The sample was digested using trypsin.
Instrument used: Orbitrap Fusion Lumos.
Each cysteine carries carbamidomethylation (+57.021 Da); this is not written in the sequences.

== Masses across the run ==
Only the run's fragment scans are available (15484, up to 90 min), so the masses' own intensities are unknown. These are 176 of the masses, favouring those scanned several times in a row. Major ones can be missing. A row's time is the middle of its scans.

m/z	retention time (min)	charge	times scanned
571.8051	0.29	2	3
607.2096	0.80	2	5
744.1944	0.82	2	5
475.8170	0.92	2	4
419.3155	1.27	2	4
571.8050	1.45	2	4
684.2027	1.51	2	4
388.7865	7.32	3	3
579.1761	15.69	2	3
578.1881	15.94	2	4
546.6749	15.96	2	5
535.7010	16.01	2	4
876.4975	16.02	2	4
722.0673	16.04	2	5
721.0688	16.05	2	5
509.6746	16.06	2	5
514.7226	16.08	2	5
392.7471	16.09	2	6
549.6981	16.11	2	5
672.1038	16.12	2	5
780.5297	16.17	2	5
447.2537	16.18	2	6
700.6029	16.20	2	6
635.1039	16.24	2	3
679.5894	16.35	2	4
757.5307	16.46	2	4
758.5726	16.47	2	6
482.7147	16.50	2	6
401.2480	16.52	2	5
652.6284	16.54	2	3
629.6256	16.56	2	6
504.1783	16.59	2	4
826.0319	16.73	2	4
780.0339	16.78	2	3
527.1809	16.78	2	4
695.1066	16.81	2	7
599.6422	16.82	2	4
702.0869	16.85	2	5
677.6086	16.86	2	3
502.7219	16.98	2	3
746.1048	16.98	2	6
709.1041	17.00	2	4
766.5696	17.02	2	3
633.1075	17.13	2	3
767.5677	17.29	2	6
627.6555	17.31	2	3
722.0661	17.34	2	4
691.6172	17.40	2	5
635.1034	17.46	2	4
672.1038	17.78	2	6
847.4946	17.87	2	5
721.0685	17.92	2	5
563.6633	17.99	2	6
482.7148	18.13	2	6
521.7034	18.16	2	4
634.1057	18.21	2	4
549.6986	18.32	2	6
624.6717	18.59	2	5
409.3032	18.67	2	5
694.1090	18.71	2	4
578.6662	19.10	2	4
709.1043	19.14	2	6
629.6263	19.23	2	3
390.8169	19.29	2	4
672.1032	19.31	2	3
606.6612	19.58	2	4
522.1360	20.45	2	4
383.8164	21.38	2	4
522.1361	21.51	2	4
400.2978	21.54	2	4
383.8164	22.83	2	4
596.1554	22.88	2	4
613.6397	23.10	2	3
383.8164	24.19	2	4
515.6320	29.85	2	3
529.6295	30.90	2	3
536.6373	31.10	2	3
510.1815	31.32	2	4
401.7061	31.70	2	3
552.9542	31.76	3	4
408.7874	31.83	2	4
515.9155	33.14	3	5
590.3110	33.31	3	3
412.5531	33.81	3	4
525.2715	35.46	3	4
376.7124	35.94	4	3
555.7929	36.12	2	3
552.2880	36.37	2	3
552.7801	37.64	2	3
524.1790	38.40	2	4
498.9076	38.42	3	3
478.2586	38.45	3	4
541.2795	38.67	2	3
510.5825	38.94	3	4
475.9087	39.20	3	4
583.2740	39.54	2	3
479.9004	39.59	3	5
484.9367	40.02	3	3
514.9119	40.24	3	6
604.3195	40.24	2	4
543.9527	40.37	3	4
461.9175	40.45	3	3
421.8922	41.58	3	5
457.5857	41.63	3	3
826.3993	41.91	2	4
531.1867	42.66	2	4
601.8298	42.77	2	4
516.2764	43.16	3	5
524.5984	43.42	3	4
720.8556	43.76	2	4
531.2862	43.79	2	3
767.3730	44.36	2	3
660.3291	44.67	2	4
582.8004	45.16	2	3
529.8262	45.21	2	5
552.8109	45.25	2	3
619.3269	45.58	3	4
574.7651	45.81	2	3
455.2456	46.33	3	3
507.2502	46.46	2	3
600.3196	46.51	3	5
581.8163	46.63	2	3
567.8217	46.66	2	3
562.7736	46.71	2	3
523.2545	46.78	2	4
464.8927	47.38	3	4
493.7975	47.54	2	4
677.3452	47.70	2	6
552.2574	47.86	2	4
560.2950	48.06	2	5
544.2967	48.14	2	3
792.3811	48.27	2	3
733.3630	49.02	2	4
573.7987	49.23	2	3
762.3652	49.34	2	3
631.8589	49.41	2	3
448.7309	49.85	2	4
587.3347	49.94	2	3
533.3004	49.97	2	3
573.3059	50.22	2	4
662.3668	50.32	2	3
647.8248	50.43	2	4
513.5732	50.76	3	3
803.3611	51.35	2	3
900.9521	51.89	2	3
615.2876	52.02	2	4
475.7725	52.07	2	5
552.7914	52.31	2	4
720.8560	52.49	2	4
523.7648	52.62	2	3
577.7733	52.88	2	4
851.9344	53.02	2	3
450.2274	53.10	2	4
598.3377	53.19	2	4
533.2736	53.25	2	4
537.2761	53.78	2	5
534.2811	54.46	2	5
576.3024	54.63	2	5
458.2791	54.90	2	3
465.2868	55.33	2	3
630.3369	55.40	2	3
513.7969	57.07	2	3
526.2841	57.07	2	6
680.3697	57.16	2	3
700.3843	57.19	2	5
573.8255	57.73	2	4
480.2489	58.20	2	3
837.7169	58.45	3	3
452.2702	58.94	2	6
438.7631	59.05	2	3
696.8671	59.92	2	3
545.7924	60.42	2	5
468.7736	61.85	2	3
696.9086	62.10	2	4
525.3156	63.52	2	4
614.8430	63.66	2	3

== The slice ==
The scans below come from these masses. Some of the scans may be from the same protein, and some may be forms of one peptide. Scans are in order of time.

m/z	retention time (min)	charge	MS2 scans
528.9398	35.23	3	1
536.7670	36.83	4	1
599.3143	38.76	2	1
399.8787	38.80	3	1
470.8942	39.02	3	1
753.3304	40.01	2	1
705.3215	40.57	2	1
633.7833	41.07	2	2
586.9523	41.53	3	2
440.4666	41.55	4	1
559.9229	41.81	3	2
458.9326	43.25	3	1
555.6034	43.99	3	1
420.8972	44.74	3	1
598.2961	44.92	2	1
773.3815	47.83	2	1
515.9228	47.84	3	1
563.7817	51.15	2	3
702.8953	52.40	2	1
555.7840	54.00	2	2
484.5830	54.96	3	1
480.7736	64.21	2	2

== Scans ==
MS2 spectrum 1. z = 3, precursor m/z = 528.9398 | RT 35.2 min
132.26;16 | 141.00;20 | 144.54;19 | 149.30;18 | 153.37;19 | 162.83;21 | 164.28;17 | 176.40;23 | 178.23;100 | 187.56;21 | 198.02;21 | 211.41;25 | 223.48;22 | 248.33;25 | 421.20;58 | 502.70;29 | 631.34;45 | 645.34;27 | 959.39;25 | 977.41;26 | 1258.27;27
Shortlist:
1. HKLM(+15.99)EADIAIQGDK (confidence 0.60)
2. anything else (confidence 0.40)
Assignments:
- 421.20: b7++
- 631.34: y6

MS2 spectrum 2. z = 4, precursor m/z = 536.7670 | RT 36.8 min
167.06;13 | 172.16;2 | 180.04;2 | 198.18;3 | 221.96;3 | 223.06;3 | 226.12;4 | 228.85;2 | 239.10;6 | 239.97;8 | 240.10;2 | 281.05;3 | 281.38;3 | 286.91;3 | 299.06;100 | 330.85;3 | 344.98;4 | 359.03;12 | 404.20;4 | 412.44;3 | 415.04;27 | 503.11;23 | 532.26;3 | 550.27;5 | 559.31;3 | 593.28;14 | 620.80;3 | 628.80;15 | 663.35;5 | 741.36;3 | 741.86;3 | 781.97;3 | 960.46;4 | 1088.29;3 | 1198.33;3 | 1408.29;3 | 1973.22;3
Shortlist:
1. ADKLM(+15.99)ISHSADAPQIQQM(+15.99)K (confidence 0.60)
2. anything else (confidence 0.40)
Assignments:
- 404.20: y3-H2O
- 532.26: b15+++
- 550.27: y4
- 593.28: b11++
- 628.80: b12++
- 663.35: y5
- 741.36: b14++
- 741.86: b14++ iso1

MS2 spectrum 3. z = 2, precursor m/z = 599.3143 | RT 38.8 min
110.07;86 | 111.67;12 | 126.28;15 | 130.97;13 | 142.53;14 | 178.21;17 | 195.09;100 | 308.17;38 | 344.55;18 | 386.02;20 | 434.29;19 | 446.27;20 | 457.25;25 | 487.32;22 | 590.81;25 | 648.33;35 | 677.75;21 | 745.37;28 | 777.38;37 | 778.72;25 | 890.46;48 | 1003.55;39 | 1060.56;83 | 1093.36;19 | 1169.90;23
Shortlist:
1. HGLLESDVTAR (confidence 0.99)
Assignments:
- 110.07: imm. H
- 195.09: b2
- 308.17: b3
- 446.27: y4
- 648.33: y6
- 777.38: y7
- 890.46: y8
- 1003.55: y9
- 1060.56: y10

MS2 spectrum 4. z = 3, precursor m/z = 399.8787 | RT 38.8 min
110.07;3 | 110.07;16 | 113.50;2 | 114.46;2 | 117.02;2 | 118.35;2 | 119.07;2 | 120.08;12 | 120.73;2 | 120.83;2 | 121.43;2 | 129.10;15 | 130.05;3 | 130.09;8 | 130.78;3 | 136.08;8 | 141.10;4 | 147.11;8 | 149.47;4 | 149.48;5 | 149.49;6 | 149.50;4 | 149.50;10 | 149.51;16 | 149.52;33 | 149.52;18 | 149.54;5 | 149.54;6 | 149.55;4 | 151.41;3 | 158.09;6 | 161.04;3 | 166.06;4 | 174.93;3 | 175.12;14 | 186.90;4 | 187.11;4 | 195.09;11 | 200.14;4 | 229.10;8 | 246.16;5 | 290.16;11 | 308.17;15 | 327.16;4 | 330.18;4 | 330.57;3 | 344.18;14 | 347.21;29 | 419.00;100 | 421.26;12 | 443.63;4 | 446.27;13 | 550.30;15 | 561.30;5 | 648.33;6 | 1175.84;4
Same neutral mass as scan 3, at another charge and at about the same time. Recurring here: scan 3's b2, b3, y4 and y6.
Shortlist:
1. HGLLESDVTAR (confidence 0.99)
Assignments:
- 110.07: imm. H
- 158.09: y1-NH3
- 175.12: y1
- 195.09: b2
- 246.16: y2
- 290.16: b3-H2O
- 308.17: b3
- 330.18: y3-NH3
- 347.21: y3
- 421.26: b4
- 446.27: y4
- 550.30: b5
- 561.30: y5
- 648.33: y6

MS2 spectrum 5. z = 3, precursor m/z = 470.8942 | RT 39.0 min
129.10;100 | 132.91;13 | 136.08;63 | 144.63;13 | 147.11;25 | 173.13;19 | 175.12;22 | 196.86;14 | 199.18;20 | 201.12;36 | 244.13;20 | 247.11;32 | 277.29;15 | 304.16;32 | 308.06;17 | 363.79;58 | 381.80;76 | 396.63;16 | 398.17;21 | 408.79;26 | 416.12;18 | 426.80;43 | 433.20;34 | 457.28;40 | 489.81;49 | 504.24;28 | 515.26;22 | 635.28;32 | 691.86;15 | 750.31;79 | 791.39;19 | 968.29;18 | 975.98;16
Shortlist:
1. QYAGLKDMAEER (confidence 0.99)
Assignments:
- 136.08: imm. Y
- 175.12: y1
- 304.16: y2
- 433.20: y3
- 504.24: y4
- 515.26: b5-H2O
- 635.28: y5
- 750.31: y6

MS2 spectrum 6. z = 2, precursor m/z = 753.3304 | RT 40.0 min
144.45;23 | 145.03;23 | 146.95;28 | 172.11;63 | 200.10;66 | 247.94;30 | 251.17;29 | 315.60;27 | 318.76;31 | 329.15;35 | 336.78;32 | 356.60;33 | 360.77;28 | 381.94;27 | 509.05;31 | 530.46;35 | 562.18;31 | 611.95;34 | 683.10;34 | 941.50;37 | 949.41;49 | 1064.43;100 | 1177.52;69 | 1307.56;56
Shortlist: unknown

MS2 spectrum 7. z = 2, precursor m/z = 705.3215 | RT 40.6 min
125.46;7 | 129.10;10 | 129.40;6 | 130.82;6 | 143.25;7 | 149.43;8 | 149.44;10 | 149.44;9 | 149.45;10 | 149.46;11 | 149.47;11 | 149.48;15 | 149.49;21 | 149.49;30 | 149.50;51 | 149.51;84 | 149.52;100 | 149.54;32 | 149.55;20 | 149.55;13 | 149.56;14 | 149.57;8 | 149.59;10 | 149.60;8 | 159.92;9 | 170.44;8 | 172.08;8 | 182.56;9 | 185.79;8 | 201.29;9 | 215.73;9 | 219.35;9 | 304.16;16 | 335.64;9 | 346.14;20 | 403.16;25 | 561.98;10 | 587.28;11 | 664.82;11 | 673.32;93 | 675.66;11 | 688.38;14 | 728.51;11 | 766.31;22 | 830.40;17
Shortlist:
1. (-17.03)-QYAGLKDM(+15.99)AEER (confidence 0.90)
Assignments:
- 304.16: y2
- 346.14: b3
- 403.16: b4
- 587.28: y5-CH4SO
- 673.32: precursor-CH4SO++
- 766.31: y6
- 830.40: y7-CH4SO

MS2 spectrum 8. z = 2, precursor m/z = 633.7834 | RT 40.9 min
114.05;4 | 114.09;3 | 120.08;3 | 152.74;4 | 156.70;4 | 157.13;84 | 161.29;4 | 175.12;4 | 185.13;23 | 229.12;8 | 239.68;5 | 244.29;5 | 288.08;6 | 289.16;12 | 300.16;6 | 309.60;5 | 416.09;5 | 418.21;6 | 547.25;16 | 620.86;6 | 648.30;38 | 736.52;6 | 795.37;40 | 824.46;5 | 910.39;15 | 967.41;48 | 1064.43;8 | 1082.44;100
Shortlist:
1. ALDGDFTEENR (confidence 0.99)
Assignments:
- 120.08: imm. F
- 157.13: a2
- 175.12: y1
- 185.13: b2
- 229.12: internal LD
- 288.08: internal DGD
- 289.16: y2
- 300.16: b3
- 418.21: y3
- 547.25: y4
- 648.30: y5
- 795.37: y6
- 910.39: y7
- 967.41: y8
- 1064.43: y9-H2O
- 1082.44: y9

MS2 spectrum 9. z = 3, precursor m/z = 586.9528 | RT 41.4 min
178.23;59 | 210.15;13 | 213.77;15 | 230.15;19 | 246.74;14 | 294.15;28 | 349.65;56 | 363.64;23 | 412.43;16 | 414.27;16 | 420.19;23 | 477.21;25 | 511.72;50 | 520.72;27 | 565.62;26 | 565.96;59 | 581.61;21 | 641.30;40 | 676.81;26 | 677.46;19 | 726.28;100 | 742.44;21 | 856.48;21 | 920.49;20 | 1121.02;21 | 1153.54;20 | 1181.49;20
Shortlist:
1. SDDRDHLNSLQALM(+15.99)K (confidence 0.99)
Assignments:
- 230.15: y2-CH4SO
- 294.15: y2
- 363.64: b6++
- 414.27: y4-CH4SO
- 420.19: b7++
- 477.21: b8++
- 511.72: b9-H2O++
- 520.72: b9++
- 565.62: precursor-CH4SO+++
- 641.30: b11++
- 676.81: b12++
- 726.28: b6
- 742.44: y7-CH4SO
- 920.49: y8
- 1153.54: b10

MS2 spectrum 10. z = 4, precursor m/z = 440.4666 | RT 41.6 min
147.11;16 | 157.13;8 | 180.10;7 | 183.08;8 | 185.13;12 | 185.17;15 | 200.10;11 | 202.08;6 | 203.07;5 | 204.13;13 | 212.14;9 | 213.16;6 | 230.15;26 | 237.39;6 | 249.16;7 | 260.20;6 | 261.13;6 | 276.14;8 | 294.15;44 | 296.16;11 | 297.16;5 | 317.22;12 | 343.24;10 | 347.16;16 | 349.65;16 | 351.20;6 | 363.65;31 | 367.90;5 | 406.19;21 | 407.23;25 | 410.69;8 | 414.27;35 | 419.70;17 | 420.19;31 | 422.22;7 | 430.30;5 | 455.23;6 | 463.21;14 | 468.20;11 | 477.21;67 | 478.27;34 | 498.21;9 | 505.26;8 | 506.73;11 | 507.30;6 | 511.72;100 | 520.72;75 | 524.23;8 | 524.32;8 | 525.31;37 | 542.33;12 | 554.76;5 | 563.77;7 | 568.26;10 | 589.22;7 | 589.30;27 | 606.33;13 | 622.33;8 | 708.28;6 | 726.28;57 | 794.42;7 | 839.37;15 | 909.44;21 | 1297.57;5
Same neutral mass as scan 9, in a different charge state and at about the same time. The peaks in common include that scan's b6, b6++, b7++, b8++, b9++ and y2.
Shortlist:
1. SDDRDHLNSLQALM(+15.99)K (confidence 0.99)
Assignments:
- 147.11: y1
- 157.13: internal AL-CO
- 185.13: internal AL
- 200.10: internal QA
- 202.08: internal NS
- 203.07: b2
- 230.15: y2-CH4SO
- 261.13: internal LM(+15.99)
- 276.14: y2-H2O
- 294.15: y2
- 343.24: y3-CH4SO
- 363.65: b6++
- 407.23: y3
- 414.27: y4-CH4SO
- 420.19: b7++
- 468.20: b8-H2O++
- 477.21: b8++
- 478.27: y4
- 511.72: b9-H2O++
- 520.72: b9++
- 524.23: internal DRDH
- 542.33: y5-CH4SO
- 568.26: b10-H2O++
- 589.22: b5
- 589.30: y5-NH3
- 606.33: y5
- 708.28: b6-H2O
- 726.28: b6
- 839.37: b7

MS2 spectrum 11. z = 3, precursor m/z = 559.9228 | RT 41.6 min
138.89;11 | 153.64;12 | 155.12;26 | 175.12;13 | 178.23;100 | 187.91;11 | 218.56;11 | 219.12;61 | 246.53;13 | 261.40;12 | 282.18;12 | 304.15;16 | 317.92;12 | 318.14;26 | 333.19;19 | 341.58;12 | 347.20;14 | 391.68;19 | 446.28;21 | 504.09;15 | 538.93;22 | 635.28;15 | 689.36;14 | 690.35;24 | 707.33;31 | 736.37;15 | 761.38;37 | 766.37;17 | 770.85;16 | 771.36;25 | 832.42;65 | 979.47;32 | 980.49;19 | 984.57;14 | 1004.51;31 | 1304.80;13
Shortlist:
1. M(+15.99)VEEGHFAAEDIASR (confidence 0.99)
Assignments:
- 175.12: y1
- 219.12: a2
- 333.19: y3
- 446.28: y4
- 635.28: b6-CH4SO
- 690.35: y6
- 707.33: y13-H2O++
- 761.38: y7
- 832.42: y8
- 979.47: y9

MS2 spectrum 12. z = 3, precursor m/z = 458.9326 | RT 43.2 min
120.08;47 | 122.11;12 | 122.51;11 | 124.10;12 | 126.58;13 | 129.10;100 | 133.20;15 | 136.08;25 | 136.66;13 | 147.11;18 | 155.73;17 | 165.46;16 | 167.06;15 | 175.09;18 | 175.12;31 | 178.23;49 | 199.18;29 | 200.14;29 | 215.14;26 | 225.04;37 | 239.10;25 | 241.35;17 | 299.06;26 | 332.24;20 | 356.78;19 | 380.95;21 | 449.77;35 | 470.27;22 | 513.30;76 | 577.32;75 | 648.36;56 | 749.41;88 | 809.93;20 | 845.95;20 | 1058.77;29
Shortlist:
1. AKEALITASETLK (confidence 0.99)
Assignments:
- 129.10: y1-H2O
- 147.11: y1
- 200.14: b2
- 513.30: b5
- 577.32: y5
- 648.36: y6
- 749.41: y7

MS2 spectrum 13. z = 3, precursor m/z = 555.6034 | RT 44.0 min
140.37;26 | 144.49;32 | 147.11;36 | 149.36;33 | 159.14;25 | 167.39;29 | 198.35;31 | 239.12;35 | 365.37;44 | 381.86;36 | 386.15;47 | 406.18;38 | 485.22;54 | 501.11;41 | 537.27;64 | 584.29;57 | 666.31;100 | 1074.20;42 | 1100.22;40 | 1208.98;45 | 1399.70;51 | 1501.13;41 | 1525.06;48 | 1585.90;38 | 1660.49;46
Shortlist:
1. THM(+15.99)VVSNTLEDFQK (confidence 0.99)
Assignments:
- 147.11: y1
- 239.12: b2
- 386.15: b3
- 485.22: b4
- 537.27: y4
- 584.29: b5
- 666.31: y5

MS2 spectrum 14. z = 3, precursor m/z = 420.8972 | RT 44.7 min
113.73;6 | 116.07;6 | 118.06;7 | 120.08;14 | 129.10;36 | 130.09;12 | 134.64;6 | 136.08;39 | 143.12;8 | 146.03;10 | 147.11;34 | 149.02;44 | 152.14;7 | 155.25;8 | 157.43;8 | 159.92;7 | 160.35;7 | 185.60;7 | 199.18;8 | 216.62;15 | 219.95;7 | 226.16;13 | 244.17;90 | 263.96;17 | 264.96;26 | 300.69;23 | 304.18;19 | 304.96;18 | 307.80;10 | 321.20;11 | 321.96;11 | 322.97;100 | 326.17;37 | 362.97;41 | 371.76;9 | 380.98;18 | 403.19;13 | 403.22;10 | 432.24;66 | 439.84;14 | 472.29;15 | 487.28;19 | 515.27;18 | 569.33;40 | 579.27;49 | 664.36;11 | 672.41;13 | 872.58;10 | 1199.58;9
Shortlist:
1. RFQM(+15.99)IPLDPK (confidence 0.99)
Assignments:
- 120.08: imm. F
- 129.10: y1-H2O
- 130.09: y1-NH3
- 147.11: y1
- 216.62: b3++
- 226.16: y2-H2O
- 244.17: y2
- 304.18: b2
- 326.17: internal PLD
- 432.24: b3
- 515.27: b4-CH4SO
- 569.33: y5
- 579.27: b4

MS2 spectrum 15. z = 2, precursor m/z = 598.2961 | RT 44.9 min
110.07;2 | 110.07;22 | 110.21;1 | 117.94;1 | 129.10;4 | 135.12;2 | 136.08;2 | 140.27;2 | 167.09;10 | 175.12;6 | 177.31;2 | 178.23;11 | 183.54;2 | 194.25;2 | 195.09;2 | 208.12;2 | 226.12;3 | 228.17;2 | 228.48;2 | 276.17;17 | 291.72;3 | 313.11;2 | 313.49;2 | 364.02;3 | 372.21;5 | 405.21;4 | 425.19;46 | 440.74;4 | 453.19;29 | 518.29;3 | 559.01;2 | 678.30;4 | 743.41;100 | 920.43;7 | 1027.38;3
Shortlist:
1. (-17.03)-QFGHPQIETR (confidence 0.99)
Assignments:
- 110.07: imm. H
- 167.09: internal GH-CO
- 175.12: y1
- 195.09: internal GH
- 226.12: internal PQ
- 276.17: y2
- 372.21: y6++
- 405.21: y3
- 425.19: a4
- 440.74: y7++
- 453.19: b4
- 518.29: y4
- 678.30: b6
- 743.41: y6
- 920.43: b8

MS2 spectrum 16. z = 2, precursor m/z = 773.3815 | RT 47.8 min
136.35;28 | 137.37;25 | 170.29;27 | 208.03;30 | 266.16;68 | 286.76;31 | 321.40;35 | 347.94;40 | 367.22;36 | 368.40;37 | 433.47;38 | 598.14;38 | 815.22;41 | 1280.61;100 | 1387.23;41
Shortlist:
1. HKEFLEELEESR (confidence 0.60)
2. anything else (confidence 0.40)
Assignments:
- 266.16: b2
- 1280.61: y10

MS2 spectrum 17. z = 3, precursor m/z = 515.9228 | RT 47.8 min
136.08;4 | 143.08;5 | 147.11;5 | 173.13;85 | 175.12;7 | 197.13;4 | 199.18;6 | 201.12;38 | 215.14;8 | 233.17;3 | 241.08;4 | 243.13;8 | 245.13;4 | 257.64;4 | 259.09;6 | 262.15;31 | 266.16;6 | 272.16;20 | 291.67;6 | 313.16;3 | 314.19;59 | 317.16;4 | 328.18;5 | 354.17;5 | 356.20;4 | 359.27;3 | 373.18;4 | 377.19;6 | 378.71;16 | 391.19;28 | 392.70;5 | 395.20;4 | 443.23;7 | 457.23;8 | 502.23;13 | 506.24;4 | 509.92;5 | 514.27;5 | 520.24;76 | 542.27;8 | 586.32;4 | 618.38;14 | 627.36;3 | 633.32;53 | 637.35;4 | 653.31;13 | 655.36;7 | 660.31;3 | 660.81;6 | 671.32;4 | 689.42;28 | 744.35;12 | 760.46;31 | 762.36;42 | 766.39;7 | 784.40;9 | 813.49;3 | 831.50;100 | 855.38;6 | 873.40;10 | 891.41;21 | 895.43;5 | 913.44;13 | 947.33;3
Shortlist:
1. HKEFLEELEESR (confidence 0.99)
Assignments:
- 175.12: y1
- 215.14: internal LE-CO
- 241.08: internal EE-H2O
- 243.13: internal LE
- 245.13: y2-NH3
- 259.09: internal EE
- 262.15: y2
- 266.16: b2
- 317.16: y5++
- 328.18: b5++
- 373.18: y3-H2O
- 377.19: b3-H2O
- 391.19: y3
- 392.70: b6++
- 395.20: b3
- 457.23: b7++
- 502.23: y4-H2O
- 509.92: precursor-H2O+++
- 520.24: y4
- 542.27: b4
- 627.36: a5
- 633.32: y5
- 637.35: b5-H2O
- 655.36: b5
- 744.35: y6-H2O
- 762.36: y6
- 766.39: b6-H2O
- 784.40: b6
- 873.40: y7-H2O
- 891.41: y7
- 895.43: b7-H2O
- 913.44: b7

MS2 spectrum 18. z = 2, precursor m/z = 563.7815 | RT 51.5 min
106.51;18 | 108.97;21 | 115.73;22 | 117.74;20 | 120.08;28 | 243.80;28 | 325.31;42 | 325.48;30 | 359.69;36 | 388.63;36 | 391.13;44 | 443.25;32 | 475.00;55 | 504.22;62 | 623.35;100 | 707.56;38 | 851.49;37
Shortlist:
1. M(+15.99)ENLYTALR (confidence 0.90)
Assignments:
- 391.13: b3
- 504.22: b4
- 623.35: y5

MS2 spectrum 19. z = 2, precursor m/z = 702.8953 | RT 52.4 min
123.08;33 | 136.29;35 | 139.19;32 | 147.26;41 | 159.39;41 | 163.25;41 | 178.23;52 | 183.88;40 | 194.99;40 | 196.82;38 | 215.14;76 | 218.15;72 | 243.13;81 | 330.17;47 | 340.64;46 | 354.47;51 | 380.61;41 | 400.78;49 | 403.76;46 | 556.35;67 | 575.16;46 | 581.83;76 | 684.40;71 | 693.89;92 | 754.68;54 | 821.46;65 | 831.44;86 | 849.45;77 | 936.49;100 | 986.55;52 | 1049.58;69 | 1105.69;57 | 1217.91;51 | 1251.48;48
Shortlist:
1. EILLDHGAPIQAK (confidence 0.99)
Assignments:
- 215.14: a2
- 218.15: y2
- 243.13: b2
- 556.35: y5
- 581.83: y11++
- 684.40: y7
- 693.89: precursor-H2O++
- 821.46: y8
- 831.44: b8-H2O
- 849.45: b8
- 936.49: y9
- 1049.58: y10

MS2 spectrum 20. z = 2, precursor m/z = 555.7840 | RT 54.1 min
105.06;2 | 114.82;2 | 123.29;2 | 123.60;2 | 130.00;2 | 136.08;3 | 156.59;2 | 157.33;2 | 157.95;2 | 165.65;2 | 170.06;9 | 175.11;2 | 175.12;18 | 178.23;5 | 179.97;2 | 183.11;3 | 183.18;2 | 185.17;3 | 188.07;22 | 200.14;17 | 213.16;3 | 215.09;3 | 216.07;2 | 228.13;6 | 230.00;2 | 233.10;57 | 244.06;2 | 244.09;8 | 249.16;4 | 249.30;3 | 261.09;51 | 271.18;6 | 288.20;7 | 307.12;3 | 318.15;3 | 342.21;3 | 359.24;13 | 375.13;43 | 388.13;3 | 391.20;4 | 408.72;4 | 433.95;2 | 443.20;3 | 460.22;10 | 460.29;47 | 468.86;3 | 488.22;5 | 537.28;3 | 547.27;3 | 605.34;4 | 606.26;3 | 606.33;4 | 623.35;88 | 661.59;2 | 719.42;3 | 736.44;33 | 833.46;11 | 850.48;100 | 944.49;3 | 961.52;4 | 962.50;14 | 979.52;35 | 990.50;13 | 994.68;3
Relative to scan 18, the neutral mass is about 16.00 Da lighter. The peaks in common include scan 18's y5. Shifted by that mass: that scan's b3 to 375.13, b4 to 488.22.
Shortlist:
1. MENLYTALR (confidence 0.99)
Assignments:
- 136.08: imm. Y
- 175.12: y1
- 200.14: internal NL-CO
- 228.13: internal NL
- 233.10: a2
- 244.09: internal EN
- 261.09: b2
- 271.18: y2-NH3
- 288.20: y2
- 342.21: y3-NH3
- 359.24: y3
- 375.13: b3
- 391.20: internal NLY
- 460.22: a4
- 460.29: y4
- 488.22: b4
- 547.27: precursor-NH3++
- 605.34: y5-H2O
- 606.33: y5-NH3
- 623.35: y5
- 736.44: y6
- 833.46: y7-NH3
- 850.48: y7
- 961.52: y8-H2O
- 962.50: y8-NH3
- 979.52: y8

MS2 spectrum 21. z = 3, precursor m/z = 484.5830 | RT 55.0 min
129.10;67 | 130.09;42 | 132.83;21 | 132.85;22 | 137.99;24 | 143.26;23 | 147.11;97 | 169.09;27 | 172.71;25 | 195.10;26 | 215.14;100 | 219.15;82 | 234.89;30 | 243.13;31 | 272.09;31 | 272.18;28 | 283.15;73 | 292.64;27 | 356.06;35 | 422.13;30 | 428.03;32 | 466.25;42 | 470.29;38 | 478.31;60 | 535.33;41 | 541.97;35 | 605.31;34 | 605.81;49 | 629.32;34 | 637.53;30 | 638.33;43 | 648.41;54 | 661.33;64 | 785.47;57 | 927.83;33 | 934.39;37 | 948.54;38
Shortlist:
1. LENM(+15.99)YHLFQLK (confidence 0.99)
Assignments:
- 129.10: y1-H2O
- 130.09: y1-NH3
- 147.11: y1
- 215.14: a2
- 243.13: b2
- 535.33: y4
- 605.31: y9++
- 605.81: y9++ iso1
- 648.41: y5
- 785.47: y6
- 948.54: y7

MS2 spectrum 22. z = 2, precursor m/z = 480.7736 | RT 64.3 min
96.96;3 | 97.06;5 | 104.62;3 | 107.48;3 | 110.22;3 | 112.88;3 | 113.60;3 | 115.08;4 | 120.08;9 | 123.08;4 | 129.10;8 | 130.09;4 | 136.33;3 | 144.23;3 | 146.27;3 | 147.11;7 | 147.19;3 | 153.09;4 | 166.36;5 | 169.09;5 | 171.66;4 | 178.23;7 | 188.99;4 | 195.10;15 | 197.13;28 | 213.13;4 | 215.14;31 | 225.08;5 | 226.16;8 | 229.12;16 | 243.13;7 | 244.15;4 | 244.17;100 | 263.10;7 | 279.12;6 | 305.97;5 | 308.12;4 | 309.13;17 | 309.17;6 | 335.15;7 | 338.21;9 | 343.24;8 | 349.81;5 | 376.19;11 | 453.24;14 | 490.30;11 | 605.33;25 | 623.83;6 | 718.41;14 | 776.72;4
Shortlist:
1. ELLDFVPK (confidence 0.99)
Assignments:
- 120.08: imm. F
- 129.10: y1-H2O
- 130.09: y1-NH3
- 147.11: y1
- 197.13: internal VP
- 215.14: a2
- 226.16: y2-H2O
- 229.12: internal LD
- 243.13: b2
- 244.17: y2
- 263.10: internal DF
- 338.21: b3-H2O
- 343.24: y3
- 376.19: internal LDF
- 453.24: b4-H2O
- 490.30: y4
- 605.33: y5
- 718.41: y6

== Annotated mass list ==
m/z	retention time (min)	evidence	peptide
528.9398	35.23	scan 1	HKLM(+15.99)EADIAIQGDK (uncertain)
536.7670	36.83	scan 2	ADKLM(+15.99)ISHSADAPQIQQM(+15.99)K (uncertain)
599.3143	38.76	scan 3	HGLLESDVTAR
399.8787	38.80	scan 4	HGLLESDVTAR
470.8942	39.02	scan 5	QYAGLKDMAEER
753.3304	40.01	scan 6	no label
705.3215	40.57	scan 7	(-17.03)-QYAGLKDM(+15.99)AEER
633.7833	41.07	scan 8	ALDGDFTEENR
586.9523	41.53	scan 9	SDDRDHLNSLQALM(+15.99)K
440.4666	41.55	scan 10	SDDRDHLNSLQALM(+15.99)K
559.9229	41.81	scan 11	M(+15.99)VEEGHFAAEDIASR
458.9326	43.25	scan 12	AKEALITASETLK
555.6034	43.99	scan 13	THM(+15.99)VVSNTLEDFQK
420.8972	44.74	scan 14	RFQM(+15.99)IPLDPK
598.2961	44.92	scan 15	(-17.03)-QFGHPQIETR
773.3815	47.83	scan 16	HKEFLEELEESR (uncertain)
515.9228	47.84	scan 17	HKEFLEELEESR
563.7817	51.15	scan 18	M(+15.99)ENLYTALR
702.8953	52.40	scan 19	EILLDHGAPIQAK
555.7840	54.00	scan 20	MENLYTALR
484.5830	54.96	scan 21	LENM(+15.99)YHLFQLK
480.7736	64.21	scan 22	ELLDFVPK